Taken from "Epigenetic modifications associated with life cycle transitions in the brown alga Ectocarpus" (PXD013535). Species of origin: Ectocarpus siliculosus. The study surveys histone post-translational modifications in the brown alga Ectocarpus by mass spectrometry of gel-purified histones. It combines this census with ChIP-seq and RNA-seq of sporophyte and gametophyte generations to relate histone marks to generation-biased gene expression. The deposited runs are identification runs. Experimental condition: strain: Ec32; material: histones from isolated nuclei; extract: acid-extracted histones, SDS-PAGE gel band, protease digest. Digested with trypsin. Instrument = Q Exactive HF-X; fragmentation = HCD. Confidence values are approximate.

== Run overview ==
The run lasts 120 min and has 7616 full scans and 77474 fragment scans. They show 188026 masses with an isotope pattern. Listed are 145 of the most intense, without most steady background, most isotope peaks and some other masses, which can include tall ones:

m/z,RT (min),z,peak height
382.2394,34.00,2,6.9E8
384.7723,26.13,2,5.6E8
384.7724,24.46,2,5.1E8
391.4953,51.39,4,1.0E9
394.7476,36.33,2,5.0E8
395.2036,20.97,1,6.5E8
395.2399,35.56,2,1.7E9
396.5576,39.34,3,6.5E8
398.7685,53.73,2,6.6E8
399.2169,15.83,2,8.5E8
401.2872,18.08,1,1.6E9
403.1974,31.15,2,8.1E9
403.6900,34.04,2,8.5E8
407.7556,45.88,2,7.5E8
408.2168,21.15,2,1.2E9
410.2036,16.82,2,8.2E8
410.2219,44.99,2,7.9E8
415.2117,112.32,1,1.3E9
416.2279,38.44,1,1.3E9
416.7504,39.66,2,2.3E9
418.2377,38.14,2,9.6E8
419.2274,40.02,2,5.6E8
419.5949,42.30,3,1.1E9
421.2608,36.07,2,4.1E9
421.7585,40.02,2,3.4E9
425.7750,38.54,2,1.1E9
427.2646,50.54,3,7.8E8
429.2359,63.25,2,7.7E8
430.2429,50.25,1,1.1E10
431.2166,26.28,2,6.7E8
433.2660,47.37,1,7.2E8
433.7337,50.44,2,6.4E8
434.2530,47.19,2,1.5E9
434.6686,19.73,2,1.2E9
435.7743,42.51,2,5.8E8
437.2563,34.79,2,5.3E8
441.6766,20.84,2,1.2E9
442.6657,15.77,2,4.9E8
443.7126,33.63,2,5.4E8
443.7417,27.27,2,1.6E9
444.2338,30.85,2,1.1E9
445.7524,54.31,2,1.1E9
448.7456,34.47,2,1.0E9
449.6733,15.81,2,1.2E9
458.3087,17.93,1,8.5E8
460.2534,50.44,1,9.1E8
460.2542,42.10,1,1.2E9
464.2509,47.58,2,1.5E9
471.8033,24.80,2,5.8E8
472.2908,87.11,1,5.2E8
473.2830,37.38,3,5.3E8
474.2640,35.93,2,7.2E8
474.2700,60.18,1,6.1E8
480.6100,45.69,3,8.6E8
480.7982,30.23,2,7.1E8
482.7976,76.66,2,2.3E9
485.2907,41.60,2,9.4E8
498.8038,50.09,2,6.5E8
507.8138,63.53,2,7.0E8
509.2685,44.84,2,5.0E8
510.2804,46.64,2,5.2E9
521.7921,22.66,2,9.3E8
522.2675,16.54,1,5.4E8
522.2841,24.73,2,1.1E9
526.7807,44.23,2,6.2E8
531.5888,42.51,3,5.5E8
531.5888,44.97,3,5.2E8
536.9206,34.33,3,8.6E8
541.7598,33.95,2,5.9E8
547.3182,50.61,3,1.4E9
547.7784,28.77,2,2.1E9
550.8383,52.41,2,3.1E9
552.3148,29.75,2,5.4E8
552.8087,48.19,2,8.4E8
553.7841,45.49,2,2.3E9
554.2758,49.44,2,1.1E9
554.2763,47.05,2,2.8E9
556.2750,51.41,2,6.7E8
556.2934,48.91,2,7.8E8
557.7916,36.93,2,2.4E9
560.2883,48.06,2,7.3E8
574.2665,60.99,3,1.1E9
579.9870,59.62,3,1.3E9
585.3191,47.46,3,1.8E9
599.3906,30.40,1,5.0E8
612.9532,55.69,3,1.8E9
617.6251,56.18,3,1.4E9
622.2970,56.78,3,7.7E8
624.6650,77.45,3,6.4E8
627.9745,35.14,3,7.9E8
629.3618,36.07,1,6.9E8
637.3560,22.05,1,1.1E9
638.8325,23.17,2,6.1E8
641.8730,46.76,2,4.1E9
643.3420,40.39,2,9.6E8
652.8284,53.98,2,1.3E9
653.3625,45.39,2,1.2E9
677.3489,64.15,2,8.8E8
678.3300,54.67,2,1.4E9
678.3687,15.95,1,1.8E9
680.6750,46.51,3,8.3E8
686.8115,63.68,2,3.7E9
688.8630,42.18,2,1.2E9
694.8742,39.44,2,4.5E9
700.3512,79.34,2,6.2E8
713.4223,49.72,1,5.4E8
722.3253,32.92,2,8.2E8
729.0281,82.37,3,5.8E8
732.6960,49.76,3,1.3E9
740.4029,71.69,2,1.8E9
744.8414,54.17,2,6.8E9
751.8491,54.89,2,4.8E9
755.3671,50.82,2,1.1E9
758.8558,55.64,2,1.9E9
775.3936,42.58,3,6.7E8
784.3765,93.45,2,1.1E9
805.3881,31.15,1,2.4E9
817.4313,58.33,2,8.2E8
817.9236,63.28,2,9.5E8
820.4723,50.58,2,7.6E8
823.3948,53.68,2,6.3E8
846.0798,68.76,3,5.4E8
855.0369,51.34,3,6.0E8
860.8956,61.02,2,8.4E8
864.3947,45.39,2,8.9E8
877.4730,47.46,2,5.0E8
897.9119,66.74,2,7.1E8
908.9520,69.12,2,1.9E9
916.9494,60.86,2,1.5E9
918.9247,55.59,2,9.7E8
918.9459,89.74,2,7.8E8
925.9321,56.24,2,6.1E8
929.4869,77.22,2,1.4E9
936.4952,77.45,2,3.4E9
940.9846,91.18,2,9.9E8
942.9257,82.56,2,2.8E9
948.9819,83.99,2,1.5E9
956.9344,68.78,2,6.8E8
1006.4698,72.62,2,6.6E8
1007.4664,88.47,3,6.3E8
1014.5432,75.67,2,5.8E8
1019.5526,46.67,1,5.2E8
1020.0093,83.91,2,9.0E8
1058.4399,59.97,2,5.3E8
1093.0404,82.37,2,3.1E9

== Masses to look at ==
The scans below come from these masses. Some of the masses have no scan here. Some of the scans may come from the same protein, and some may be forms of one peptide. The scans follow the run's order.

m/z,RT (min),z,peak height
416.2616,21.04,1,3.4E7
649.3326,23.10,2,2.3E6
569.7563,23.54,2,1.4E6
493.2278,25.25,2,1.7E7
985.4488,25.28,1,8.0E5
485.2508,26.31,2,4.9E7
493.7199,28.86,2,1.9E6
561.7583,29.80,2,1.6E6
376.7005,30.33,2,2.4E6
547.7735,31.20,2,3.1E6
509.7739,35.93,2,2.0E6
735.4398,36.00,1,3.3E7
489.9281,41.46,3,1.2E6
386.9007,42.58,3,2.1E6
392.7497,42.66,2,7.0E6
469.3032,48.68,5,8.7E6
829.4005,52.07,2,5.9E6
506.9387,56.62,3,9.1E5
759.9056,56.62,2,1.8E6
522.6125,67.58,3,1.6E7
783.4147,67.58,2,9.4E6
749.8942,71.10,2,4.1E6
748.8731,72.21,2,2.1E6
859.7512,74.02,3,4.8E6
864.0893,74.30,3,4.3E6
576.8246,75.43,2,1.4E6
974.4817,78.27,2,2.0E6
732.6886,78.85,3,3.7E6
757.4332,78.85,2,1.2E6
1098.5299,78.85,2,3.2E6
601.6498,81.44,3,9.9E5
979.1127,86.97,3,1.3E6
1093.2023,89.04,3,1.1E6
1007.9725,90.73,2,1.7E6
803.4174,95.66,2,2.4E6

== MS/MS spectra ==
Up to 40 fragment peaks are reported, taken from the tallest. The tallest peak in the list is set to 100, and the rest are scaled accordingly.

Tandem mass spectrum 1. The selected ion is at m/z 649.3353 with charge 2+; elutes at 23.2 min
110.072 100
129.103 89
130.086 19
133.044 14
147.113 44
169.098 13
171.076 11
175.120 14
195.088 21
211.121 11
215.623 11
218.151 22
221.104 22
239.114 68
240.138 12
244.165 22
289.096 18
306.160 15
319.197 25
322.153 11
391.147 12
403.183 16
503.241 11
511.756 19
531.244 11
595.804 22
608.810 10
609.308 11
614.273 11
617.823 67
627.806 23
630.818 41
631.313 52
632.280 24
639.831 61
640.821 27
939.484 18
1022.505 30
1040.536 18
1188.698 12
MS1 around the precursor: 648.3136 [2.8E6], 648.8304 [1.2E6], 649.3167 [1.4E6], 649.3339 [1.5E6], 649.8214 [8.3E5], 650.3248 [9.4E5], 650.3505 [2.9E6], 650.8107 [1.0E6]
Peptide matches:
1) KFPLDGNNGHAK (90%)
Fragment matches:
110.072 100 = immonium H
129.103 89 = y1-H2O
130.086 19 = y1-NH3
133.044 14 = unknown
147.113 44 = y1
169.098 13 = unknown
171.076 11 = unknown
175.120 14 = unknown
195.088 21 = unknown
211.121 11 = unknown
215.623 11 = unknown
218.151 22 = y2
221.104 22 = unknown
239.114 68 = unknown
240.138 12 = unknown
244.165 22 = unknown
289.096 18 = unknown
306.160 15 = unknown
319.197 25 = unknown
322.153 11 = unknown
391.147 12 = unknown
403.183 16 = unknown
503.241 11 = y10-NH3++
511.756 19 = y10++
531.244 11 = unknown
595.804 22 = unknown
608.810 10 = unknown
609.308 11 = unknown
614.273 11 = unknown
617.823 67 = unknown
627.806 23 = unknown
630.818 41 = unknown
631.313 52 = unknown
632.280 24 = unknown
639.831 61 = unknown
640.821 27 = parent-NH3++
939.484 18 = unknown
1022.505 30 = y10
1040.536 18 = unknown
1188.698 12 = unknown

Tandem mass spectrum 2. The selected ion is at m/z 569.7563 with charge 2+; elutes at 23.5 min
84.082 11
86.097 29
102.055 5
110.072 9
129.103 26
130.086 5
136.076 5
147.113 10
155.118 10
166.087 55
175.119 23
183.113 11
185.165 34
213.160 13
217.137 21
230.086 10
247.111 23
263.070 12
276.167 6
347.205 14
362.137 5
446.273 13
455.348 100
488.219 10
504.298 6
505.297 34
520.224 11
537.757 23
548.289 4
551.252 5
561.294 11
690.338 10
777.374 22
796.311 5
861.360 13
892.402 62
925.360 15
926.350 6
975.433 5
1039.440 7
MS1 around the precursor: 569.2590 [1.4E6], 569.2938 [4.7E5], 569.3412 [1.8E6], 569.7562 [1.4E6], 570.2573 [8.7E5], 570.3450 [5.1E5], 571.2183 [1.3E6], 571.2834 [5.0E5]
Peptide matches:
1) VM(ox)DSEDVATR (99%)
Fragment matches:
84.082 11 = unknown
86.097 29 = unknown
102.055 5 = immonium E
110.072 9 = unknown
129.103 26 = unknown
130.086 5 = unknown
136.076 5 = unknown
147.113 10 = unknown
155.118 10 = unknown
166.087 55 = unknown
175.119 23 = y1
183.113 11 = b2-CH4SO
185.165 34 = unknown
213.160 13 = unknown
217.137 21 = unknown
230.086 10 = unknown
247.111 23 = b2
263.070 12 = unknown
276.167 6 = y2
347.205 14 = y3
362.137 5 = b3
446.273 13 = y4
455.348 100 = unknown
488.219 10 = unknown
504.298 6 = unknown
505.297 34 = unknown
520.224 11 = y9++
537.757 23 = parent-CH4SO++
548.289 4 = unknown
551.252 5 = unknown
561.294 11 = y5
690.338 10 = y6
777.374 22 = y7
796.311 5 = unknown
861.360 13 = unknown
892.402 62 = y8
925.360 15 = unknown
926.350 6 = unknown
975.433 5 = y9-CH4SO
1039.440 7 = y9

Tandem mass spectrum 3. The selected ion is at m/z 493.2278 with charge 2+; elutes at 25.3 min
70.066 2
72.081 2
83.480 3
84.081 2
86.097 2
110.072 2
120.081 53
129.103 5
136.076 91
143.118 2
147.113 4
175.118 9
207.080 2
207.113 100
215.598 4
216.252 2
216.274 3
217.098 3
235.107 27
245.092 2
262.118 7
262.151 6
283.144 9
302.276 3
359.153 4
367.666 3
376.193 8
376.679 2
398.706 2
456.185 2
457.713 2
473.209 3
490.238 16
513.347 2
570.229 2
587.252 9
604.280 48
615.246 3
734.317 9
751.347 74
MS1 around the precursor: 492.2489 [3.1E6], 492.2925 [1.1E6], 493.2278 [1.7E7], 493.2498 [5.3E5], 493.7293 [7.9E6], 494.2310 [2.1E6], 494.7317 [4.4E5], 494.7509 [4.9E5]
Peptide matches:
1) AYFNNNSR (99%)
Fragment matches:
70.066 2 = unknown
72.081 2 = unknown
83.480 3 = unknown
84.081 2 = unknown
86.097 2 = unknown
110.072 2 = unknown
120.081 53 = immonium F
129.103 5 = unknown
136.076 91 = immonium Y
143.118 2 = unknown
147.113 4 = unknown
175.118 9 = y1
207.080 2 = unknown
207.113 100 = a2
215.598 4 = unknown
216.252 2 = unknown
216.274 3 = unknown
217.098 3 = b2-H2O
235.107 27 = b2
245.092 2 = unknown
262.118 7 = int FN
262.151 6 = y2
283.144 9 = unknown
302.276 3 = unknown
359.153 4 = unknown
367.666 3 = y6-NH3++
376.193 8 = y3
376.679 2 = unknown
398.706 2 = unknown
456.185 2 = unknown
457.713 2 = y7++
473.209 3 = y4-NH3
490.238 16 = y4
513.347 2 = unknown
570.229 2 = unknown
587.252 9 = y5-NH3
604.280 48 = y5
615.246 3 = unknown
734.317 9 = y6-NH3
751.347 74 = y6

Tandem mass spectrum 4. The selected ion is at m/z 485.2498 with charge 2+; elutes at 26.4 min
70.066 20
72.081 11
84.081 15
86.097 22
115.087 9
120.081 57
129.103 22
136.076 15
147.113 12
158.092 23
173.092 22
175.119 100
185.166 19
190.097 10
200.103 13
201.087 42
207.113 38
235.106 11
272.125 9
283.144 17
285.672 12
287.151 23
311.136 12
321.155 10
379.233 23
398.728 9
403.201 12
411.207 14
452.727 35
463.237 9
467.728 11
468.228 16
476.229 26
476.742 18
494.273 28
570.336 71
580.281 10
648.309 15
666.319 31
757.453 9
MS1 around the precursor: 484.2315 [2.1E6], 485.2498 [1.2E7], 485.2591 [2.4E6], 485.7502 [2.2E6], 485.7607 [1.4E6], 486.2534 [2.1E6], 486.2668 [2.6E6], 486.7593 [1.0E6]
Peptide matches:
1) FRGDATFR (99%)
Fragment matches:
70.066 20 = unknown
72.081 11 = unknown
84.081 15 = unknown
86.097 22 = unknown
115.087 9 = unknown
120.081 57 = immonium F
129.103 22 = unknown
136.076 15 = unknown
147.113 12 = unknown
158.092 23 = y1-NH3
173.092 22 = unknown
175.119 100 = y1
185.166 19 = unknown
190.097 10 = unknown
200.103 13 = unknown
201.087 42 = unknown
207.113 38 = unknown
235.106 11 = unknown
272.125 9 = unknown
283.144 17 = unknown
285.672 12 = unknown
287.151 23 = b2-NH3
311.136 12 = unknown
321.155 10 = unknown
379.233 23 = unknown
398.728 9 = unknown
403.201 12 = y7-NH3++
411.207 14 = unknown
452.727 35 = unknown
463.237 9 = unknown
467.728 11 = unknown
468.228 16 = unknown
476.229 26 = b4
476.742 18 = parent-NH3++
494.273 28 = y4
570.336 71 = unknown
580.281 10 = unknown
648.309 15 = b6
666.319 31 = y6
757.453 9 = unknown

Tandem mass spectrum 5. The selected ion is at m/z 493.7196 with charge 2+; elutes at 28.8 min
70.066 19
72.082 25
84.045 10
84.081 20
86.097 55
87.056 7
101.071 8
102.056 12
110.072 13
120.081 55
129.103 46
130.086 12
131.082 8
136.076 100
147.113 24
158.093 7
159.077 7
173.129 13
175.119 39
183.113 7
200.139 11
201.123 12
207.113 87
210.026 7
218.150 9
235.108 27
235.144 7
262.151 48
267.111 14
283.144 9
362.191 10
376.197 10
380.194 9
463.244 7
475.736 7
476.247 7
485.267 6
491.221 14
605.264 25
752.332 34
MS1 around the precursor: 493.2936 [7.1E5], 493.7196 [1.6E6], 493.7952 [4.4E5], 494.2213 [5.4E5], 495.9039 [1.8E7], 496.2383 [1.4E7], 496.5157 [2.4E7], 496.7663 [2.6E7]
Compared with scan 3, the neutral mass is about 0.98 Da heavier. Recurring here: that scan's b2, y1 and y2. Moved by the same mass: scan 3's y4 to 491.221, y5 to 605.264, y6 to 752.332.
Peptide matches:
1) AYFNNN(deam)SR (55%)
2) AYFNN(deam)NSR (45%)
The peaks do not settle the modification site.
Fragment matches for the first candidate:
70.066 19 = unknown
72.082 25 = unknown
84.045 10 = unknown
84.081 20 = unknown
86.097 55 = unknown
87.056 7 = immonium N
101.071 8 = unknown
102.056 12 = unknown
110.072 13 = unknown
120.081 55 = immonium F
129.103 46 = unknown
130.086 12 = unknown
131.082 8 = unknown
136.076 100 = immonium Y
147.113 24 = unknown
158.093 7 = y1-NH3
159.077 7 = unknown
173.129 13 = unknown
175.119 39 = y1
183.113 7 = unknown
200.139 11 = unknown
201.123 12 = unknown
207.113 87 = a2
210.026 7 = unknown
218.150 9 = unknown
235.108 27 = b2
235.144 7 = unknown
262.151 48 = y2
267.111 14 = unknown
283.144 9 = unknown
362.191 10 = unknown
376.197 10 = unknown
380.194 9 = unknown
463.244 7 = unknown
475.736 7 = unknown
476.247 7 = unknown
485.267 6 = unknown
491.221 14 = y4
605.264 25 = y5
752.332 34 = y6

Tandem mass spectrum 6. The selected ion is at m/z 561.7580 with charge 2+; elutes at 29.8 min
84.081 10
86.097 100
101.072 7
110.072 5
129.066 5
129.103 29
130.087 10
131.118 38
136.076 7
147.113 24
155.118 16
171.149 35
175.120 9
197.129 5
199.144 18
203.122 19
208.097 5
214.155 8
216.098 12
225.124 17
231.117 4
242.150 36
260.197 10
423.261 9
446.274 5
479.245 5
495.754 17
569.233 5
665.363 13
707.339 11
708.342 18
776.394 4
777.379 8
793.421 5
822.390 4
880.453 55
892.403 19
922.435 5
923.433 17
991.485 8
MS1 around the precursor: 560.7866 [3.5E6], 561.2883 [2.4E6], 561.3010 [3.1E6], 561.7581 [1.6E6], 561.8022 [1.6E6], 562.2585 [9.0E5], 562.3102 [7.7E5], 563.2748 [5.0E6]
Relative to scan 2, this peptide measures about 16.00 Da lighter. Recurring here: that scan's y1, y4, y7 and y8. Shifted by that mass: that scan's b2 to 231.117.
Peptide matches:
1) VMDSEDVATR (90%)
Fragment matches:
84.081 10 = unknown
86.097 100 = unknown
101.072 7 = unknown
110.072 5 = unknown
129.066 5 = unknown
129.103 29 = unknown
130.087 10 = unknown
131.118 38 = unknown
136.076 7 = unknown
147.113 24 = unknown
155.118 16 = unknown
171.149 35 = unknown
175.120 9 = y1
197.129 5 = unknown
199.144 18 = unknown
203.122 19 = a2
208.097 5 = unknown
214.155 8 = unknown
216.098 12 = unknown
225.124 17 = unknown
231.117 4 = b2
242.150 36 = unknown
260.197 10 = unknown
423.261 9 = unknown
446.274 5 = y4
479.245 5 = unknown
495.754 17 = unknown
569.233 5 = unknown
665.363 13 = unknown
707.339 11 = unknown
708.342 18 = unknown
776.394 4 = unknown
777.379 8 = y7
793.421 5 = unknown
822.390 4 = unknown
880.453 55 = unknown
892.403 19 = y8
922.435 5 = unknown
923.433 17 = unknown
991.485 8 = unknown
Probably mixed in: IQSQGNAYLK/2 at m/z 561.30, with 147.113 -> y1 | 242.150 -> b2 | 260.197 -> y2 | 423.261 -> y3 | 665.363 -> y6 | 793.421 -> y7 | 880.453 -> y8

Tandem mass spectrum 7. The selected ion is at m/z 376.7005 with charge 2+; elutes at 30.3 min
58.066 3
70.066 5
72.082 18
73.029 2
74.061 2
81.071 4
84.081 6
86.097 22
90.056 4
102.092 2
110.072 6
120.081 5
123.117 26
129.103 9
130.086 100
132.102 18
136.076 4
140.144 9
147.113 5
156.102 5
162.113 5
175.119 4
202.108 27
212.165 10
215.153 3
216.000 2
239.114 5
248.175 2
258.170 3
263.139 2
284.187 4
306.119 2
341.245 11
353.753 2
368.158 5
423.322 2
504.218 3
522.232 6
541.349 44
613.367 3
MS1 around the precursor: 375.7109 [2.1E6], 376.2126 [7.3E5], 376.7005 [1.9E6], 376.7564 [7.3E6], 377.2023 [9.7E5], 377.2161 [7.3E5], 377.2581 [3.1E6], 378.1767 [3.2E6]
Peptide matches: unassigned

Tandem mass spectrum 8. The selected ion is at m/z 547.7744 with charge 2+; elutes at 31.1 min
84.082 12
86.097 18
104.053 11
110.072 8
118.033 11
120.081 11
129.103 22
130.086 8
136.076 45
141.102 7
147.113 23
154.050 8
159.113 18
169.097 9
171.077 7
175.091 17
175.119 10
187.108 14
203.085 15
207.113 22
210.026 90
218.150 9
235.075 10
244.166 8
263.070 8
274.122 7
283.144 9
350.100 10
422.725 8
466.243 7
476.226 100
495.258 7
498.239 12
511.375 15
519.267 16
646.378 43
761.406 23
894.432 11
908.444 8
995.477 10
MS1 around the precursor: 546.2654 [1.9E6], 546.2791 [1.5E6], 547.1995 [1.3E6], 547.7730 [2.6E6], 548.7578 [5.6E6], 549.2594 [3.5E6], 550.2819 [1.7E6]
Peptide matches:
1) VSM(ox)DPTTSLK (95%)
Fragment matches:
84.082 12 = immonium K-NH3
86.097 18 = immonium L/I
104.053 11 = immonium M
110.072 8 = unknown
118.033 11 = unknown
120.081 11 = unknown
129.103 22 = y1-H2O
130.086 8 = y1-NH3
136.076 45 = unknown
141.102 7 = unknown
147.113 23 = y1
154.050 8 = unknown
159.113 18 = a2
169.097 9 = b2-H2O
171.077 7 = unknown
175.091 17 = unknown
175.119 10 = unknown
187.108 14 = b2
203.085 15 = unknown
207.113 22 = unknown
210.026 90 = unknown
218.150 9 = unknown
235.075 10 = unknown
244.166 8 = unknown
263.070 8 = unknown
274.122 7 = unknown
283.144 9 = unknown
350.100 10 = int SM(ox)D
422.725 8 = unknown
466.243 7 = y9-CH4SO++
476.226 100 = unknown
495.258 7 = unknown
498.239 12 = y9++
511.375 15 = unknown
519.267 16 = unknown
646.378 43 = y6
761.406 23 = y7
894.432 11 = unknown
908.444 8 = y8
995.477 10 = y9

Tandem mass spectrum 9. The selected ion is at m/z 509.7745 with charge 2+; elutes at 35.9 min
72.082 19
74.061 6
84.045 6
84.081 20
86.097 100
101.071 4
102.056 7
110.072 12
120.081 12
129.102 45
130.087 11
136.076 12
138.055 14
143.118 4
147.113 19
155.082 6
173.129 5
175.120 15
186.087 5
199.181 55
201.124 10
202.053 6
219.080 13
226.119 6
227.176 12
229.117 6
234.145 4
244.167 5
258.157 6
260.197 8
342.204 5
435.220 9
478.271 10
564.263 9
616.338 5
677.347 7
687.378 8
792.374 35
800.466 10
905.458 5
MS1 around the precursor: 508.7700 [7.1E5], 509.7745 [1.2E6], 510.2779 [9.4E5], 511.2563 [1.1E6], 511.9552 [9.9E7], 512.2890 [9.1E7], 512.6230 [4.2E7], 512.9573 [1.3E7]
Peptide matches:
1) IIDIESNSK (99%)
Fragment matches:
72.082 19 = unknown
74.061 6 = unknown
84.045 6 = immonium E-H2O
84.081 20 = immonium K-NH3
86.097 100 = immonium L/I
101.071 4 = unknown
102.056 7 = immonium E
110.072 12 = unknown
120.081 12 = unknown
129.102 45 = y1-H2O
130.087 11 = y1-NH3
136.076 12 = unknown
138.055 14 = unknown
143.118 4 = unknown
147.113 19 = y1
155.082 6 = unknown
173.129 5 = unknown
175.120 15 = unknown
186.087 5 = unknown
199.181 55 = a2
201.124 10 = int ID-CO
202.053 6 = unknown
219.080 13 = unknown
226.119 6 = unknown
227.176 12 = b2
229.117 6 = int ID
234.145 4 = y2
244.167 5 = unknown
258.157 6 = unknown
260.197 8 = unknown
342.204 5 = b3
435.220 9 = y4
478.271 10 = unknown
564.263 9 = y5
616.338 5 = unknown
677.347 7 = y6
687.378 8 = unknown
792.374 35 = y7
800.466 10 = unknown
905.458 5 = y8

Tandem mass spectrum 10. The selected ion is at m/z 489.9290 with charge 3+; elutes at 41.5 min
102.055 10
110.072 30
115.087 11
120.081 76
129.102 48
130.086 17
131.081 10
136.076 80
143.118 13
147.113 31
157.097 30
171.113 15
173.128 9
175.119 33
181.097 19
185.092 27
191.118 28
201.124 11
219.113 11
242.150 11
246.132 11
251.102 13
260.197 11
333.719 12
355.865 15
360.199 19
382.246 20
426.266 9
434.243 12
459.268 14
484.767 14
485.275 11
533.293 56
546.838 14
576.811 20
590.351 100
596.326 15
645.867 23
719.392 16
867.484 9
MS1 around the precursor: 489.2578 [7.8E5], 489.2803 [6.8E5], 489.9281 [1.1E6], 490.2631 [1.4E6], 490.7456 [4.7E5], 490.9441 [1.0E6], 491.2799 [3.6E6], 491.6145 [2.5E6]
Peptide matches:
1) FAPSPTGTLHVGGAR (99%)
Fragment matches:
102.055 10 = unknown
110.072 30 = immonium H
115.087 11 = unknown
120.081 76 = immonium F
129.102 48 = unknown
130.086 17 = unknown
131.081 10 = unknown
136.076 80 = unknown
143.118 13 = unknown
147.113 31 = unknown
157.097 30 = unknown
171.113 15 = unknown
173.128 9 = unknown
175.119 33 = y1
181.097 19 = unknown
185.092 27 = unknown
191.118 28 = a2
201.124 11 = unknown
219.113 11 = b2
242.150 11 = unknown
246.132 11 = unknown
251.102 13 = unknown
260.197 11 = unknown
333.719 12 = unknown
355.865 15 = unknown
360.199 19 = y4
382.246 20 = unknown
426.266 9 = unknown
434.243 12 = y9++
459.268 14 = y5
484.767 14 = y10++
485.275 11 = unknown
533.293 56 = y11++
546.838 14 = unknown
576.811 20 = y12++
590.351 100 = unknown
596.326 15 = y6
645.867 23 = unknown
719.392 16 = unknown
867.484 9 = y9

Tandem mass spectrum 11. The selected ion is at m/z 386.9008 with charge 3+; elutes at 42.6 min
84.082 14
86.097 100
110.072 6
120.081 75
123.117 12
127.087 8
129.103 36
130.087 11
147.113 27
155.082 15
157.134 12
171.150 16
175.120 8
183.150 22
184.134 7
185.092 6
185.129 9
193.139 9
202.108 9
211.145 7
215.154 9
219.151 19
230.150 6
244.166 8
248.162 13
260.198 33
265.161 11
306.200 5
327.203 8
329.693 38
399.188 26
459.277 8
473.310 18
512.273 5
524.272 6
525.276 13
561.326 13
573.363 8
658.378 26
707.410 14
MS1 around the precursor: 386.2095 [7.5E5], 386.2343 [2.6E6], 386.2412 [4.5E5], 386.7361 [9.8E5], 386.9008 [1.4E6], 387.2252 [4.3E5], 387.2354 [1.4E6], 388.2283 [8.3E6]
Peptide matches:
1) IAGPISFPTKK (98%)
Fragment matches:
84.082 14 = immonium K-NH3
86.097 100 = immonium L/I
110.072 6 = unknown
120.081 75 = immonium F
123.117 12 = unknown
127.087 8 = unknown
129.103 36 = y1-H2O
130.087 11 = y1-NH3
147.113 27 = y1
155.082 15 = unknown
157.134 12 = a2
171.150 16 = unknown
175.120 8 = unknown
183.150 22 = unknown
184.134 7 = unknown
185.092 6 = unknown
185.129 9 = b2
193.139 9 = unknown
202.108 9 = unknown
211.145 7 = unknown
215.154 9 = unknown
219.151 19 = unknown
230.150 6 = unknown
244.166 8 = unknown
248.162 13 = unknown
260.198 33 = unknown
265.161 11 = unknown
306.200 5 = unknown
327.203 8 = int PTK
329.693 38 = unknown
399.188 26 = unknown
459.277 8 = y8++
473.310 18 = y4
512.273 5 = unknown
524.272 6 = unknown
525.276 13 = unknown
561.326 13 = unknown
573.363 8 = unknown
658.378 26 = unknown
707.410 14 = y6

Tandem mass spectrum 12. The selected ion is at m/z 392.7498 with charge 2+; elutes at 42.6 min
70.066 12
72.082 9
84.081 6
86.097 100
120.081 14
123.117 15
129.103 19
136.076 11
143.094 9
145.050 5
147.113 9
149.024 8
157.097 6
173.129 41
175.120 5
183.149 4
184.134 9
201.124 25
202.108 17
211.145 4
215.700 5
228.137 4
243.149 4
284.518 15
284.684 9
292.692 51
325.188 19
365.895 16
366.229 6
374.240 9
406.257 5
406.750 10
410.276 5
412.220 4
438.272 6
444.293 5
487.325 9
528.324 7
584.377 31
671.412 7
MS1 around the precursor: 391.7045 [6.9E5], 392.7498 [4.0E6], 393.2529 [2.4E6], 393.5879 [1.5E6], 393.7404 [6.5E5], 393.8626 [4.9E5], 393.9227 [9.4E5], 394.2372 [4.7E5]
Peptide matches:
1) ISPLNIK (99%)
Fragment matches:
70.066 12 = immonium P
72.082 9 = unknown
84.081 6 = immonium K-NH3
86.097 100 = immonium L/I
120.081 14 = unknown
123.117 15 = unknown
129.103 19 = y1-H2O
136.076 11 = unknown
143.094 9 = unknown
145.050 5 = unknown
147.113 9 = y1
149.024 8 = unknown
157.097 6 = unknown
173.129 41 = a2
175.120 5 = unknown
183.149 4 = int PL-CO
184.134 9 = unknown
201.124 25 = b2
202.108 17 = unknown
211.145 4 = int PL
215.700 5 = unknown
228.137 4 = int LN
243.149 4 = unknown
284.518 15 = unknown
284.684 9 = unknown
292.692 51 = y5++
325.188 19 = int PLN
365.895 16 = unknown
366.229 6 = unknown
374.240 9 = y3
406.257 5 = unknown
406.750 10 = unknown
410.276 5 = unknown
412.220 4 = int SPLN
438.272 6 = int PLNI
444.293 5 = unknown
487.325 9 = y4
528.324 7 = unknown
584.377 31 = y5
671.412 7 = y6

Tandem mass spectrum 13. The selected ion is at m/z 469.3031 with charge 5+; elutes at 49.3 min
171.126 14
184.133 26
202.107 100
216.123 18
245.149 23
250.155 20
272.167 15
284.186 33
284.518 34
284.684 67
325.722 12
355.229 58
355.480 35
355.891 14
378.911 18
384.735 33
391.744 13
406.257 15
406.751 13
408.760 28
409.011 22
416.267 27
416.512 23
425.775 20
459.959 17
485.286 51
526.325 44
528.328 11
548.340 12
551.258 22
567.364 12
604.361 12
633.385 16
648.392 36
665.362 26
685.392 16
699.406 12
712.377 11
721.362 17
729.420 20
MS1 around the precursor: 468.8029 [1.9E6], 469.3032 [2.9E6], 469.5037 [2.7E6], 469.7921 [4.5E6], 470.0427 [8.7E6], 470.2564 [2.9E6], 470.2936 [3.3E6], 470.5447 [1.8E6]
Peptide matches: unassigned

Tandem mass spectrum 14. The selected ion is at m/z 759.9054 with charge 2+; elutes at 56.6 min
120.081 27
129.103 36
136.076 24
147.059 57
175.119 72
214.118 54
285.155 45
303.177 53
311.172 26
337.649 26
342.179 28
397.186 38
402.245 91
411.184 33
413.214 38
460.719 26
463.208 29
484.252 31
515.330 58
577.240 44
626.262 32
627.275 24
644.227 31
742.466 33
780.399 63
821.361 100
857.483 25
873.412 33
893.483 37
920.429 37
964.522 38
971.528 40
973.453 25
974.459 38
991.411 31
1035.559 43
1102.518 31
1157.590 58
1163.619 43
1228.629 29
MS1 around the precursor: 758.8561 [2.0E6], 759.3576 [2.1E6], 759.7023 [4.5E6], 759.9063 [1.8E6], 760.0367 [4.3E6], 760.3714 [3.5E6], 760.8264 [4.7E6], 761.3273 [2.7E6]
Peptide matches:
1) AAAAAGAAALGGVGSTFR (99%)
Fragment matches:
120.081 27 = immonium F
129.103 36 = unknown
136.076 24 = unknown
147.059 57 = unknown
175.119 72 = y1
214.118 54 = b3
285.155 45 = b4
303.177 53 = unknown
311.172 26 = unknown
337.649 26 = unknown
342.179 28 = unknown
397.186 38 = unknown
402.245 91 = unknown
411.184 33 = unknown
413.214 38 = b6
460.719 26 = unknown
463.208 29 = unknown
484.252 31 = b7
515.330 58 = unknown
577.240 44 = unknown
626.262 32 = unknown
627.275 24 = unknown
644.227 31 = unknown
742.466 33 = unknown
780.399 63 = y8
821.361 100 = unknown
857.483 25 = unknown
873.412 33 = unknown
893.483 37 = y9
920.429 37 = unknown
964.522 38 = y10
971.528 40 = unknown
973.453 25 = unknown
974.459 38 = unknown
991.411 31 = unknown
1035.559 43 = y11
1102.518 31 = unknown
1157.590 58 = unknown
1163.619 43 = y13
1228.629 29 = unknown

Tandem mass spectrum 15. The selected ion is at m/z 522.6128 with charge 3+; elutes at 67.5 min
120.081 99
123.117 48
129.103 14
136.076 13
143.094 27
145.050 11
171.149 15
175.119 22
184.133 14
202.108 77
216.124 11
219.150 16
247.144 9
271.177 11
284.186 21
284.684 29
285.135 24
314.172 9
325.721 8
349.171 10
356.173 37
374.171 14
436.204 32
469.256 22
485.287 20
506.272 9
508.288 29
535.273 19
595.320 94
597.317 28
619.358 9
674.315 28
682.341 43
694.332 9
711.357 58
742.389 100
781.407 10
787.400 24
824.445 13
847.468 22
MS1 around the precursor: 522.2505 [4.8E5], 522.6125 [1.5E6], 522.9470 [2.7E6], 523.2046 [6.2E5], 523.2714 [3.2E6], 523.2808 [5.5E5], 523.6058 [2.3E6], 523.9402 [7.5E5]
Peptide matches:
1) FHAIQNIFSGYIR (99%)
Fragment matches:
120.081 99 = immonium F
123.117 48 = unknown
129.103 14 = unknown
136.076 13 = immonium Y
143.094 27 = unknown
145.050 11 = unknown
171.149 15 = unknown
175.119 22 = y1
184.133 14 = unknown
202.108 77 = unknown
216.124 11 = unknown
219.150 16 = unknown
247.144 9 = unknown
271.177 11 = y2-NH3
284.186 21 = unknown
284.684 29 = unknown
285.135 24 = b2
314.172 9 = unknown
325.721 8 = unknown
349.171 10 = unknown
356.173 37 = b3
374.171 14 = unknown
436.204 32 = unknown
469.256 22 = b4
485.287 20 = unknown
506.272 9 = unknown
508.288 29 = y4
535.273 19 = unknown
595.320 94 = y5
597.317 28 = b5
619.358 9 = unknown
674.315 28 = unknown
682.341 43 = unknown
694.332 9 = b6-NH3
711.357 58 = b6
742.389 100 = y6
781.407 10 = unknown
787.400 24 = unknown
824.445 13 = b7
847.468 22 = unknown
Probably mixed in: DGKPFEIVFVSSDK/3 at m/z 523.27, with 349.171 -> y3 | 436.204 -> y4 | 535.273 -> y5 | 674.315 -> b6 | 682.341 -> y6 | 781.407 -> y7 | 787.400 -> b7

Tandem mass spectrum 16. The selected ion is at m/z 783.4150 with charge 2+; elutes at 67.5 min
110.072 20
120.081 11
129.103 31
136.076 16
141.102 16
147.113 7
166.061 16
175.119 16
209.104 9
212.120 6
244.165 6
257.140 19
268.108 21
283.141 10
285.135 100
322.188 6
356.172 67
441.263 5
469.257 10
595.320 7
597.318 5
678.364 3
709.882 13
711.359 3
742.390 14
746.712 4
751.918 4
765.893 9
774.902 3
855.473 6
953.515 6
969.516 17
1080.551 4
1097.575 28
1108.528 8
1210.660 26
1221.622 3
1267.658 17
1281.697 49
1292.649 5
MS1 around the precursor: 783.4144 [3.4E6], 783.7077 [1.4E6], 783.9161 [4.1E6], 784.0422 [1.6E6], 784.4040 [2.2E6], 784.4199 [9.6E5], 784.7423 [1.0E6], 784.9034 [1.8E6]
Same neutral mass as scan 15, at another charge and at about the same time. Shared peaks include that scan's b2, b3, b4, b5, b6, y1, y5 and y6.
Peptide matches:
1) FHAIQNIFSGYIR (99%)
Fragment matches:
110.072 20 = immonium H
120.081 11 = immonium F
129.103 31 = unknown
136.076 16 = immonium Y
141.102 16 = unknown
147.113 7 = unknown
166.061 16 = unknown
175.119 16 = y1
209.104 9 = int HA
212.120 6 = unknown
244.165 6 = unknown
257.140 19 = a2
268.108 21 = unknown
283.141 10 = unknown
285.135 100 = b2
322.188 6 = int HAI
356.172 67 = b3
441.263 5 = a4
469.257 10 = b4
595.320 7 = y5
597.318 5 = b5
678.364 3 = unknown
709.882 13 = y12++
711.359 3 = b6
742.390 14 = y6
746.712 4 = unknown
751.918 4 = unknown
765.893 9 = unknown
774.902 3 = parent-NH3++
855.473 6 = y7
953.515 6 = unknown
969.516 17 = y8
1080.551 4 = y9-NH3
1097.575 28 = y9
1108.528 8 = unknown
1210.660 26 = y10
1221.622 3 = unknown
1267.658 17 = unknown
1281.697 49 = y11
1292.649 5 = unknown

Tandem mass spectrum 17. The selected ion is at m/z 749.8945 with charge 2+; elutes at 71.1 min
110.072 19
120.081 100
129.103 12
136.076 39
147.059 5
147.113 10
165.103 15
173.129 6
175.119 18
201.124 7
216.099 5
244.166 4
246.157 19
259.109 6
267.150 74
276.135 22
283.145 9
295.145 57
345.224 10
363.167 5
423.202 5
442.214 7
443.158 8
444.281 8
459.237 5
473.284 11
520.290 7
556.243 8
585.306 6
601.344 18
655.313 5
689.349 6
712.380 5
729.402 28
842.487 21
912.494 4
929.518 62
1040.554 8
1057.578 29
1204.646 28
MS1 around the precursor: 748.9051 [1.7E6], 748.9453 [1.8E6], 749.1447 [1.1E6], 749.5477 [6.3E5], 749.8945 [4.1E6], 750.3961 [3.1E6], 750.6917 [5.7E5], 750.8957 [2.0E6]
Peptide matches:
1) FFFQSLQQQVAR (99%)
Fragment matches:
110.072 19 = unknown
120.081 100 = immonium F
129.103 12 = unknown
136.076 39 = unknown
147.059 5 = unknown
147.113 10 = unknown
165.103 15 = unknown
173.129 6 = int SL-CO
175.119 18 = y1
201.124 7 = int SL
216.099 5 = int QS
244.166 4 = unknown
246.157 19 = y2
259.109 6 = unknown
267.150 74 = a2
276.135 22 = int FQ
283.145 9 = unknown
295.145 57 = b2
345.224 10 = y3
363.167 5 = int FQS
423.202 5 = int FFQ
442.214 7 = b3
443.158 8 = unknown
444.281 8 = unknown
459.237 5 = unknown
473.284 11 = y4
520.290 7 = y9-H2O++
556.243 8 = unknown
585.306 6 = unknown
601.344 18 = y5
655.313 5 = unknown
689.349 6 = unknown
712.380 5 = y6-NH3
729.402 28 = y6
842.487 21 = y7
912.494 4 = y8-NH3
929.518 62 = y8
1040.554 8 = y9-NH3
1057.578 29 = y9
1204.646 28 = y10

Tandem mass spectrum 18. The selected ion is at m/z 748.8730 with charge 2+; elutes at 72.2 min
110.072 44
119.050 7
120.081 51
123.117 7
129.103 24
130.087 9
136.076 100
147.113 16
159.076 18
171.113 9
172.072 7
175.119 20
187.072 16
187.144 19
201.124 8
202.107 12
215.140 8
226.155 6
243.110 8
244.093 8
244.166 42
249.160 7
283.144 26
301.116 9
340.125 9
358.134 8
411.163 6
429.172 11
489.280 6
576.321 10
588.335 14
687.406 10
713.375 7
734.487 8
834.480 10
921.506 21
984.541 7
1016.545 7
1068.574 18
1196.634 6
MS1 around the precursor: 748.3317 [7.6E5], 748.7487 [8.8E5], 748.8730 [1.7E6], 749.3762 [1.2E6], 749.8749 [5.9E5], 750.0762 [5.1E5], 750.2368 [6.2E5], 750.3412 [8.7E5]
Peptide matches:
1) DAGGGAFSFVSGTVPK (99%)
Fragment matches:
110.072 44 = unknown
119.050 7 = unknown
120.081 51 = immonium F
123.117 7 = unknown
129.103 24 = y1-H2O
130.087 9 = y1-NH3
136.076 100 = unknown
147.113 16 = y1
159.076 18 = a2
171.113 9 = unknown
172.072 7 = int GGG
175.119 20 = unknown
187.072 16 = b2
187.144 19 = unknown
201.124 8 = int TV
202.107 12 = unknown
215.140 8 = unknown
226.155 6 = y2-H2O
243.110 8 = int AGGG
244.093 8 = b3
244.166 42 = y2
249.160 7 = unknown
283.144 26 = unknown
301.116 9 = b4
340.125 9 = b5-H2O
358.134 8 = b5
411.163 6 = b6-H2O
429.172 11 = b6
489.280 6 = unknown
576.321 10 = unknown
588.335 14 = y6
687.406 10 = y7
713.375 7 = unknown
734.487 8 = unknown
834.480 10 = y8
921.506 21 = y9
984.541 7 = unknown
1016.545 7 = unknown
1068.574 18 = y10
1196.634 6 = y12

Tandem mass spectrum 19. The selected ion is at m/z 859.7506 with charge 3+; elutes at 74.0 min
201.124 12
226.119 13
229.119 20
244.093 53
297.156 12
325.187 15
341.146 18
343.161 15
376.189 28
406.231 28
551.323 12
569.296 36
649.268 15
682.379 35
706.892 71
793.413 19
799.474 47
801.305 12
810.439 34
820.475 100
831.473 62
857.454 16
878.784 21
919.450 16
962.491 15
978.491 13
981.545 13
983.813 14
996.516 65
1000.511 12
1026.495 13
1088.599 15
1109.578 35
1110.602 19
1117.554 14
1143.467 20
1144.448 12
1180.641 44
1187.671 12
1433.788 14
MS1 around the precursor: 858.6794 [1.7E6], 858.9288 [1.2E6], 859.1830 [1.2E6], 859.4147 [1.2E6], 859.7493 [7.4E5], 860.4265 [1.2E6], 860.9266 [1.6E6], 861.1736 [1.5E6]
Peptide matches:
1) GDAVFQNHNC(cam)PGVALWQLYGTTK selected as M+1 (99%)
Fragment matches:
201.124 12 = unknown
226.119 13 = unknown
229.119 20 = unknown
244.093 53 = b3
297.156 12 = unknown
325.187 15 = int PGVA
341.146 18 = unknown
343.161 15 = b4
376.189 28 = unknown
406.231 28 = y4
551.323 12 = unknown
569.296 36 = y5
649.268 15 = b12++
682.379 35 = y6
706.892 71 = unknown
793.413 19 = y7-NH3
799.474 47 = unknown
801.305 12 = unknown
810.439 34 = y7
820.475 100 = unknown
831.473 62 = unknown
857.454 16 = unknown
878.784 21 = unknown
919.450 16 = unknown
962.491 15 = unknown
978.491 13 = unknown
981.545 13 = unknown
983.813 14 = unknown
996.516 65 = y8
1000.511 12 = unknown
1026.495 13 = unknown
1088.599 15 = unknown
1109.578 35 = unknown
1110.602 19 = unknown
1117.554 14 = y19++
1143.467 20 = b10
1144.448 12 = unknown
1180.641 44 = y10
1187.671 12 = unknown
1433.788 14 = y13

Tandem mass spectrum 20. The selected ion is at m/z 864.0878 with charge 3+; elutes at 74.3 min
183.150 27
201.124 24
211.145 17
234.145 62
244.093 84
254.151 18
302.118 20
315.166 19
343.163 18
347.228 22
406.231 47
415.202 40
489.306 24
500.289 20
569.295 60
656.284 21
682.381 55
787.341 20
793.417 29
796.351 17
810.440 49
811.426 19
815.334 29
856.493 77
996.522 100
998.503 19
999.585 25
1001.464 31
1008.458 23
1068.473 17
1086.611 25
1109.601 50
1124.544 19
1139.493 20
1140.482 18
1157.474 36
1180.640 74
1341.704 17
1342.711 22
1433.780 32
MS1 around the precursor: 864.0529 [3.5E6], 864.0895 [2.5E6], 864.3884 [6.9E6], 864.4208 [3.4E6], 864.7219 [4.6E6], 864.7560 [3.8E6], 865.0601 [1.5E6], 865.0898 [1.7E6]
Peptide matches:
1) GDAVFQNHNC(pam)PGVALWQLYGTTK (65%)
Fragment matches:
183.150 27 = unknown
201.124 24 = unknown
211.145 17 = unknown
234.145 62 = unknown
244.093 84 = b3
254.151 18 = int PGV
302.118 20 = unknown
315.166 19 = a4
343.163 18 = b4
347.228 22 = unknown
406.231 47 = y4
415.202 40 = unknown
489.306 24 = unknown
500.289 20 = unknown
569.295 60 = y5
656.284 21 = b12++
682.381 55 = y6
787.341 20 = unknown
793.417 29 = y7-NH3
796.351 17 = unknown
810.440 49 = y7
811.426 19 = unknown
815.334 29 = unknown
856.493 77 = unknown
996.522 100 = y8
998.503 19 = unknown
999.585 25 = unknown
1001.464 31 = unknown
1008.458 23 = unknown
1068.473 17 = unknown
1086.611 25 = unknown
1109.601 50 = y9
1124.544 19 = y19++
1139.493 20 = unknown
1140.482 18 = unknown
1157.474 36 = b10
1180.640 74 = y10
1341.704 17 = unknown
1342.711 22 = unknown
1433.780 32 = y13

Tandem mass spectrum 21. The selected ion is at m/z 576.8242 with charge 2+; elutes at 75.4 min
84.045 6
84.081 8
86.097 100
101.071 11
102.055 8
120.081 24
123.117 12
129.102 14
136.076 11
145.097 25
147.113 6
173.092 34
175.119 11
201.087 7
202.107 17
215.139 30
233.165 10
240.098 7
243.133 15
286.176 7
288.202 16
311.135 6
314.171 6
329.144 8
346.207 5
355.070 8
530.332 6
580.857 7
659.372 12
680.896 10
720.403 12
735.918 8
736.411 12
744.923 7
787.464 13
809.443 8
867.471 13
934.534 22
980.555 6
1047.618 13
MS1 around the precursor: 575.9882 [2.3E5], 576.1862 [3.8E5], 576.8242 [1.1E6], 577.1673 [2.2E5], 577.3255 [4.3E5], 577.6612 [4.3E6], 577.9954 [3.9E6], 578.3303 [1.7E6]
Peptide matches:
1) TALFNFLQAK (99%)
Fragment matches:
84.045 6 = immonium Q-NH3
84.081 8 = immonium K-NH3
86.097 100 = immonium L/I
101.071 11 = immonium Q
102.055 8 = unknown
120.081 24 = immonium F
123.117 12 = unknown
129.102 14 = y1-H2O
136.076 11 = unknown
145.097 25 = a2
147.113 6 = y1
173.092 34 = b2
175.119 11 = unknown
201.087 7 = unknown
202.107 17 = unknown
215.139 30 = unknown
233.165 10 = unknown
240.098 7 = unknown
243.133 15 = unknown
286.176 7 = b3
288.202 16 = unknown
311.135 6 = unknown
314.171 6 = unknown
329.144 8 = unknown
346.207 5 = y3
355.070 8 = unknown
530.332 6 = unknown
580.857 7 = unknown
659.372 12 = unknown
680.896 10 = unknown
720.403 12 = y6
735.918 8 = unknown
736.411 12 = unknown
744.923 7 = unknown
787.464 13 = unknown
809.443 8 = unknown
867.471 13 = y7
934.534 22 = unknown
980.555 6 = y8
1047.618 13 = unknown

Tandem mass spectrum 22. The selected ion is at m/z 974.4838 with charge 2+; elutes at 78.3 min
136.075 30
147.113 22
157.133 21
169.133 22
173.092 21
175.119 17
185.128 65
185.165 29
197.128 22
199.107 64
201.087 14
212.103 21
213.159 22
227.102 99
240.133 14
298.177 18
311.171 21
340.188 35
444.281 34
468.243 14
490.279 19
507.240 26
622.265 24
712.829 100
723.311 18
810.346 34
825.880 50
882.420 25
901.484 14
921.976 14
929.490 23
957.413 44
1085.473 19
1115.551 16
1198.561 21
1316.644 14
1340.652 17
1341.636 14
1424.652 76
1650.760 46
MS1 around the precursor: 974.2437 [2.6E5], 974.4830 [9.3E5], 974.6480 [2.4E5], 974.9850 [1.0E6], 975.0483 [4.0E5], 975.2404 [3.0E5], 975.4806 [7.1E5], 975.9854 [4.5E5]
Peptide matches:
1) LALPEPELQFSTN(deam)GDTSK (99%)
Fragment matches:
136.075 30 = unknown
147.113 22 = y1
157.133 21 = a2
169.133 22 = unknown
173.092 21 = unknown
175.119 17 = unknown
185.128 65 = b2
185.165 29 = unknown
197.128 22 = unknown
199.107 64 = int PE-CO
201.087 14 = unknown
212.103 21 = unknown
213.159 22 = unknown
227.102 99 = int PE
240.133 14 = unknown
298.177 18 = unknown
311.171 21 = unknown
340.188 35 = int LPE
444.281 34 = unknown
468.243 14 = int PELQ
490.279 19 = unknown
507.240 26 = y5
622.265 24 = y6
712.829 100 = y13++
723.311 18 = y7
810.346 34 = y8
825.880 50 = y15++
882.420 25 = y16++
901.484 14 = unknown
921.976 14 = unknown
929.490 23 = unknown
957.413 44 = y9
1085.473 19 = y10
1115.551 16 = unknown
1198.561 21 = y11
1316.644 14 = unknown
1340.652 17 = unknown
1341.636 14 = unknown
1424.652 76 = y13
1650.760 46 = y15

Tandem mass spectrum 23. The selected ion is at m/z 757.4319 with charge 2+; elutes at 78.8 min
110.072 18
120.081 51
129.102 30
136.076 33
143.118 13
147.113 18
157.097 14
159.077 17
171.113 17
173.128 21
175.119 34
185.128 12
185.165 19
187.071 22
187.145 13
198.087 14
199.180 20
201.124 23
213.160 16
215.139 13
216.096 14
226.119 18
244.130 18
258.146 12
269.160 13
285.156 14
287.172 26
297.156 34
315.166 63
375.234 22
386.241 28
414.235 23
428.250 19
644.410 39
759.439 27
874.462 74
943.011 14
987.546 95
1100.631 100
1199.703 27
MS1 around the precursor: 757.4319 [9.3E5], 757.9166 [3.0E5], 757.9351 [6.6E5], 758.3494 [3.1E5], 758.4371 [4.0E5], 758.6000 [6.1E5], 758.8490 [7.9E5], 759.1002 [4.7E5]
Peptide matches:
1) VGSAVLLDDGLVSLR (99%)
Fragment matches:
110.072 18 = unknown
120.081 51 = unknown
129.102 30 = a2
136.076 33 = unknown
143.118 13 = int AV-CO
147.113 18 = unknown
157.097 14 = b2
159.077 17 = int SA
171.113 17 = int AV
173.128 21 = int SL-CO
175.119 34 = y1
185.128 12 = unknown
185.165 19 = int VL-CO
187.071 22 = unknown
187.145 13 = unknown
198.087 14 = int GSA-H2O
199.180 20 = unknown
201.124 23 = int SL
213.160 16 = int VL
215.139 13 = unknown
216.096 14 = int GSA
226.119 18 = b3-H2O
244.130 18 = b3
258.146 12 = int SAV
269.160 13 = unknown
285.156 14 = unknown
287.172 26 = a4
297.156 34 = b4-H2O
315.166 63 = b4
375.234 22 = y3
386.241 28 = a5
414.235 23 = b5
428.250 19 = unknown
644.410 39 = y6
759.439 27 = y7
874.462 74 = y8
943.011 14 = unknown
987.546 95 = y9
1100.631 100 = y10
1199.703 27 = y11

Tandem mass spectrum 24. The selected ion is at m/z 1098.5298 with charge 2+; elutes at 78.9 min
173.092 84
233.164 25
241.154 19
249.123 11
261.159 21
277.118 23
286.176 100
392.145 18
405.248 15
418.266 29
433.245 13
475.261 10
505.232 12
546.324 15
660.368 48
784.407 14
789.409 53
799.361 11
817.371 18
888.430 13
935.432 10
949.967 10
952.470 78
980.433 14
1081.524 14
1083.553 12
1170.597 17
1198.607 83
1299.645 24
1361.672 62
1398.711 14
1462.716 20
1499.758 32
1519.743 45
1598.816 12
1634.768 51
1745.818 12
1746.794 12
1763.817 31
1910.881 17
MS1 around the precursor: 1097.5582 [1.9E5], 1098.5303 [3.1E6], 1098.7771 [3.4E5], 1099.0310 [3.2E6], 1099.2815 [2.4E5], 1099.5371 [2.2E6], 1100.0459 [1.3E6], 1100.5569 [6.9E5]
Peptide matches:
1) TALFEDGTYVFYENQGTIK (99%)
Fragment matches:
173.092 84 = b2
233.164 25 = int LF-CO
241.154 19 = unknown
249.123 11 = int FE-CO
261.159 21 = int LF
277.118 23 = int FE
286.176 100 = b3
392.145 18 = int FED
405.248 15 = a4
418.266 29 = y4
433.245 13 = b4
475.261 10 = unknown
505.232 12 = int LFED
546.324 15 = y5
660.368 48 = y6
784.407 14 = unknown
789.409 53 = y7
799.361 11 = unknown
817.371 18 = b8-H2O
888.430 13 = unknown
935.432 10 = unknown
949.967 10 = unknown
952.470 78 = y8
980.433 14 = b9-H2O
1081.524 14 = y9-H2O
1083.553 12 = unknown
1170.597 17 = unknown
1198.607 83 = y10
1299.645 24 = unknown
1361.672 62 = y11
1398.711 14 = unknown
1462.716 20 = y12
1499.758 32 = unknown
1519.743 45 = y13
1598.816 12 = unknown
1634.768 51 = y14
1745.818 12 = unknown
1746.794 12 = y15-NH3
1763.817 31 = y15
1910.881 17 = y16

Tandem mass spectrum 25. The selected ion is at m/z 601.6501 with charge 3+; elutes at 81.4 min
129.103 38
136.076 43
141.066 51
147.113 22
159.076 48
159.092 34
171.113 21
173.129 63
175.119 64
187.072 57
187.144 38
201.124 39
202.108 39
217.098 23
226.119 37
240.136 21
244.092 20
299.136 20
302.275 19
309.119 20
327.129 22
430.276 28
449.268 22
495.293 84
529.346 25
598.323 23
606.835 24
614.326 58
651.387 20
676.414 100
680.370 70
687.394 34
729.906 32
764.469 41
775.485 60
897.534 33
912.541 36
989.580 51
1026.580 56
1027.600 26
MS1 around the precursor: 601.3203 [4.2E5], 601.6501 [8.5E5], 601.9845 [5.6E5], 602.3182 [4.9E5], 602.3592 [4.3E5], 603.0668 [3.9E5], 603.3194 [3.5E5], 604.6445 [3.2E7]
Peptide matches:
1) ADGTVFWNHVFVAALR (99%)
Fragment matches:
129.103 38 = unknown
136.076 43 = unknown
141.066 51 = unknown
147.113 22 = unknown
159.076 48 = a2
159.092 34 = immonium W
171.113 21 = int VA
173.129 63 = int TV-CO
175.119 64 = y1
187.072 57 = b2
187.144 38 = unknown
201.124 39 = int TV
202.108 39 = unknown
217.098 23 = unknown
226.119 37 = unknown
240.136 21 = unknown
244.092 20 = b3
299.136 20 = unknown
302.275 19 = unknown
309.119 20 = unknown
327.129 22 = b4-H2O
430.276 28 = y4
449.268 22 = unknown
495.293 84 = unknown
529.346 25 = y5
598.323 23 = y10-NH3++
606.835 24 = y10++
614.326 58 = unknown
651.387 20 = unknown
676.414 100 = y6
680.370 70 = y11++
687.394 34 = unknown
729.906 32 = y12++
764.469 41 = unknown
775.485 60 = y7
897.534 33 = unknown
912.541 36 = y8
989.580 51 = unknown
1026.580 56 = y9
1027.600 26 = unknown

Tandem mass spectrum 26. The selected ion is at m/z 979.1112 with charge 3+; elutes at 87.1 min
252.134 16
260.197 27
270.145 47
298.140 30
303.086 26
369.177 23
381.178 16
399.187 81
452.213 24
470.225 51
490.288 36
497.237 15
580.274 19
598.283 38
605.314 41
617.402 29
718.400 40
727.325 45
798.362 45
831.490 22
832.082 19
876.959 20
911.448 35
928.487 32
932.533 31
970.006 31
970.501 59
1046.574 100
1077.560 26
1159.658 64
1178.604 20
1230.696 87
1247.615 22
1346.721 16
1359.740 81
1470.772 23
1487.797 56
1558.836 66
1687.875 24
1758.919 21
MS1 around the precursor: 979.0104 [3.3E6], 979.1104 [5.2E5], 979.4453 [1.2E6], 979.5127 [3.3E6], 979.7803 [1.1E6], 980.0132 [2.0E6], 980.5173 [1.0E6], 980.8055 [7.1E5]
Peptide matches:
1) WTTFDGNSADNGAAFAMTGGTLTFQEPK (60%)
Fragment matches:
252.134 16 = unknown
260.197 27 = unknown
270.145 47 = unknown
298.140 30 = unknown
303.086 26 = unknown
369.177 23 = unknown
381.178 16 = unknown
399.187 81 = unknown
452.213 24 = unknown
470.225 51 = unknown
490.288 36 = unknown
497.237 15 = unknown
580.274 19 = unknown
598.283 38 = unknown
605.314 41 = unknown
617.402 29 = unknown
718.400 40 = unknown
727.325 45 = unknown
798.362 45 = unknown
831.490 22 = unknown
832.082 19 = unknown
876.959 20 = unknown
911.448 35 = unknown
928.487 32 = unknown
932.533 31 = unknown
970.006 31 = unknown
970.501 59 = unknown
1046.574 100 = unknown
1077.560 26 = y10
1159.658 64 = unknown
1178.604 20 = y11
1230.696 87 = unknown
1247.615 22 = unknown
1346.721 16 = unknown
1359.740 81 = unknown
1470.772 23 = unknown
1487.797 56 = unknown
1558.836 66 = unknown
1687.875 24 = unknown
1758.919 21 = unknown
Probably mixed in: TPAEAQEAINTLLDTELK/2 at m/z 979.01, with 260.197 -> y2 | 270.145 -> b3 | 399.187 -> b4 | 470.225 -> b5 | 490.288 -> y4 | 598.283 -> b6 | 605.314 -> y5 | 718.400 -> y6 | 727.325 -> b7 | 798.362 -> b8 | 911.448 -> b9 | 932.533 -> y8 | 1046.574 -> y9 | 1159.658 -> y10 | 1230.696 -> y11 | 1359.740 -> y12 | 1487.797 -> y13 | 1558.836 -> y14 | 1687.875 -> y15 | 1758.919 -> y16

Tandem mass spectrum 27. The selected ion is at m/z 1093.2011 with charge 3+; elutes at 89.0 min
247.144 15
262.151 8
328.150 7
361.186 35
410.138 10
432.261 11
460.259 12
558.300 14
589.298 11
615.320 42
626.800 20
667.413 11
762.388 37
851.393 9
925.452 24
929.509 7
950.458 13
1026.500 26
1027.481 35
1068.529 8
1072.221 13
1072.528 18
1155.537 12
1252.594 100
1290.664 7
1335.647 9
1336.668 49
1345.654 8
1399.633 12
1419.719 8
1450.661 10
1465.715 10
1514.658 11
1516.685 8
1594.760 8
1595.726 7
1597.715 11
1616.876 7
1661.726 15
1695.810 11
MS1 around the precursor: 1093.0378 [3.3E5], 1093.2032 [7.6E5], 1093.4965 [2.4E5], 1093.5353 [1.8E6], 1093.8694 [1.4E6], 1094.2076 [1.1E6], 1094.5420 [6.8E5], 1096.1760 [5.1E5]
Peptide matches:
1) FVNVEFDVKPGATLVFDM(ox)PETYFGPNTAR (99%)
Fragment matches:
247.144 15 = b2
262.151 8 = unknown
328.150 7 = int PET
361.186 35 = b3
410.138 10 = int FDM(ox)
432.261 11 = a4
460.259 12 = b4
558.300 14 = y5
589.298 11 = b5
615.320 42 = y6
626.800 20 = y11++
667.413 11 = unknown
762.388 37 = y7
851.393 9 = b7
925.452 24 = y8
929.509 7 = unknown
950.458 13 = b8
1026.500 26 = y9
1027.481 35 = unknown
1068.529 8 = unknown
1072.221 13 = unknown
1072.528 18 = unknown
1155.537 12 = y10
1252.594 100 = y11
1290.664 7 = unknown
1335.647 9 = unknown
1336.668 49 = unknown
1345.654 8 = unknown
1399.633 12 = y12
1419.719 8 = unknown
1450.661 10 = y13-CH4SO
1465.715 10 = unknown
1514.658 11 = y13
1516.685 8 = unknown
1594.760 8 = unknown
1595.726 7 = unknown
1597.715 11 = unknown
1616.876 7 = b15
1661.726 15 = y14
1695.810 11 = unknown

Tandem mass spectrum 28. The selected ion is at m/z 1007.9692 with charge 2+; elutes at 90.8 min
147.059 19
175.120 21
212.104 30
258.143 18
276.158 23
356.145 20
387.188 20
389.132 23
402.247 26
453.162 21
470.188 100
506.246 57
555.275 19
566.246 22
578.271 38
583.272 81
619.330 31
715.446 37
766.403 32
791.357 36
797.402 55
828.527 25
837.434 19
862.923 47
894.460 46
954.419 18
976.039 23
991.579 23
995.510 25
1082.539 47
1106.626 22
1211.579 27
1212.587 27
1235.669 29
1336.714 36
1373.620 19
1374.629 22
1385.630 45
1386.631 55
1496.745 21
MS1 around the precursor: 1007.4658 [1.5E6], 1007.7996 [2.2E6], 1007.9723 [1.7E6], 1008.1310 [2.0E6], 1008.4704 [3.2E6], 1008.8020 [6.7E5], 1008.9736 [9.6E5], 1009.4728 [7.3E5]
Peptide matches: no reliable match

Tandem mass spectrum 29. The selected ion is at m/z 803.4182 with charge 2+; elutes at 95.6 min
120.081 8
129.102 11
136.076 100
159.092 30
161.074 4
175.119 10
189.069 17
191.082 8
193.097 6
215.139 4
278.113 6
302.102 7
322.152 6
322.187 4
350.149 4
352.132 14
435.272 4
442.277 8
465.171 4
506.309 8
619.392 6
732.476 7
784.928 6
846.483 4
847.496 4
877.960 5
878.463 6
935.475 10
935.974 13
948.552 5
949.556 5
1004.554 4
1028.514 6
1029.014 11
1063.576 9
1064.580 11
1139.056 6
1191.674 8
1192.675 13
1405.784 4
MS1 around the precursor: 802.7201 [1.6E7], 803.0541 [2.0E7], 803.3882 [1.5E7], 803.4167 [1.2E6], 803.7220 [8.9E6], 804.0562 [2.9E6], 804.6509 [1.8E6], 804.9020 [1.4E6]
Peptide matches:
1) EIDPFSAFSGIPGIR (85%)
Fragment matches:
120.081 8 = immonium F
129.102 11 = unknown
136.076 100 = unknown
159.092 30 = unknown
161.074 4 = unknown
175.119 10 = y1
189.069 17 = unknown
191.082 8 = unknown
193.097 6 = unknown
215.139 4 = a2
278.113 6 = unknown
302.102 7 = unknown
322.152 6 = unknown
322.187 4 = unknown
350.149 4 = unknown
352.132 14 = unknown
435.272 4 = unknown
442.277 8 = y4
465.171 4 = unknown
506.309 8 = unknown
619.392 6 = unknown
732.476 7 = unknown
784.928 6 = unknown
846.483 4 = y8
847.496 4 = unknown
877.960 5 = unknown
878.463 6 = unknown
935.475 10 = unknown
935.974 13 = unknown
948.552 5 = unknown
949.556 5 = unknown
1004.554 4 = y10
1028.514 6 = unknown
1029.014 11 = unknown
1063.576 9 = unknown
1064.580 11 = unknown
1139.056 6 = unknown
1191.674 8 = unknown
1192.675 13 = unknown
1405.784 4 = unknown
Probably mixed in: MGYWDADYNVKDTDILALFR/3 at m/z 802.72, with 189.069 -> b2 | 322.187 -> y2 | 352.132 -> b3 | 435.272 -> y3 | 506.309 -> y4 | 619.392 -> y5 | 732.476 -> y6 | 948.552 -> y8 | 1063.576 -> y9 | 1191.674 -> y10

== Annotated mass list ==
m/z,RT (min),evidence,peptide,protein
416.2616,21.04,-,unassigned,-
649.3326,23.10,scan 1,KFPLDGNNGHAK,Uncharacterized protein (D7FKW6)
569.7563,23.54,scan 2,VM(ox)DSEDVATR,Uncharacterized protein (D7FKW6)
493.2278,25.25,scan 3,AYFNNNSR,Uncharacterized protein (D7FIV8)
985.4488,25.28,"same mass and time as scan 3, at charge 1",AYFNNNSR,Uncharacterized protein (D7FIV8)
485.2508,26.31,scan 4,FRGDATFR,Uncharacterized protein (D7FIV8)
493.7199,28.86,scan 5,AYFNNN(deam)SR (site uncertain),Uncharacterized protein (D7FIV8)
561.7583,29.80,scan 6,VMDSEDVATR,Uncharacterized protein (D7FKW6)
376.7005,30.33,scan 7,unassigned,-
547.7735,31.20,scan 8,VSM(ox)DPTTSLK,Uncharacterized protein (D7FKW6)
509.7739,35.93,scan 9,IIDIESNSK,rps10
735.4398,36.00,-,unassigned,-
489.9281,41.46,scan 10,FAPSPTGTLHVGGAR,GTS
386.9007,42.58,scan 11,IAGPISFPTKK,rps10
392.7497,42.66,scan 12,ISPLNIK,Uncharacterized protein (D7FKW6)
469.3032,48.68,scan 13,unassigned,-
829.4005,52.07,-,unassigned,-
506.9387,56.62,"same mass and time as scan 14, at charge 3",AAAAAGAAALGGVGSTFR,AUR2
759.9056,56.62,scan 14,AAAAAGAAALGGVGSTFR,AUR2
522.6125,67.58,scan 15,FHAIQNIFSGYIR,Uncharacterized protein (D7FIV8)
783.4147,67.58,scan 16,FHAIQNIFSGYIR,Uncharacterized protein (D7FIV8)
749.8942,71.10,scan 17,FFFQSLQQQVAR,AUR2
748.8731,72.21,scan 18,DAGGGAFSFVSGTVPK,Uncharacterized protein (D7FKW6)
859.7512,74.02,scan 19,GDAVFQNHNC(cam)PGVALWQLYGTTK selected as M+1,Uncharacterized protein (D7FIV8)
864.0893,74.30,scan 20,GDAVFQNHNC(pam)PGVALWQLYGTTK (uncertain),"Uncharacterized protein (D7FIV8), if the peptide is right"
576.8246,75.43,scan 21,TALFNFLQAK,GTS
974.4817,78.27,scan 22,LALPEPELQFSTN(deam)GDTSK,Uncharacterized protein (D7FKW6)
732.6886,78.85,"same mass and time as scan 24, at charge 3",TALFEDGTYVFYENQGTIK,Uncharacterized protein (D7FIV8)
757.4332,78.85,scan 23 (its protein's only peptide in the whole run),VGSAVLLDDGLVSLR,PYK (rests on one peptide)
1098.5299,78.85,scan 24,TALFEDGTYVFYENQGTIK,Uncharacterized protein (D7FIV8)
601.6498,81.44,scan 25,ADGTVFWNHVFVAALR,AUR2
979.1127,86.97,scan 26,WTTFDGNSADNGAAFAMTGGTLTFQEPK (uncertain),"Uncharacterized protein (D7FIV8), if the peptide is right"
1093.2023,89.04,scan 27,FVNVEFDVKPGATLVFDM(ox)PETYFGPNTAR,Uncharacterized protein (D7FIV8)
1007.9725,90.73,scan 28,unassigned,-
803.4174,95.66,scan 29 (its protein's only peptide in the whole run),EIDPFSAFSGIPGIR,Uncharacterized protein (D8LN65) (rests on one peptide)

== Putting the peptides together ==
- Scans 1, 2, 6, 8, 12, 18 and 22: 6 peptides of Uncharacterized protein (Esi_0149_0065, D7FKW6). These scans cover residues 38-53, 101-110, 167-176, 201-207, 215-226 and 233-250 of its 272 residues.
- Scans 3, 4, 5, 15, 16, 19, 24 and 27: 6 peptides of Uncharacterized protein (Esi_0124_0071, D7FIV8). These scans cover residues 46-74, 123-149, 153-165, 200-222 and 227-234 of its 368 residues. Scans 20 and 26 may belong here too.
- Scans 9 and 11: 2 peptides of Small ribosomal subunit protein uS10c (rps10, D1J724). These scans cover residues 38-48 and 75-83 of its 106 residues.
- Scans 10 and 21: 2 peptides of glutamate--tRNA ligase (GTS, D7G909). These scans cover residues 77-101 of its 570 residues.
- Scans 14, 17 and 25: 3 peptides of Aureochrome 2 (AUR2, D8LE91). These scans cover residues 151-168, 207-218 and 352-367 of its 441 residues.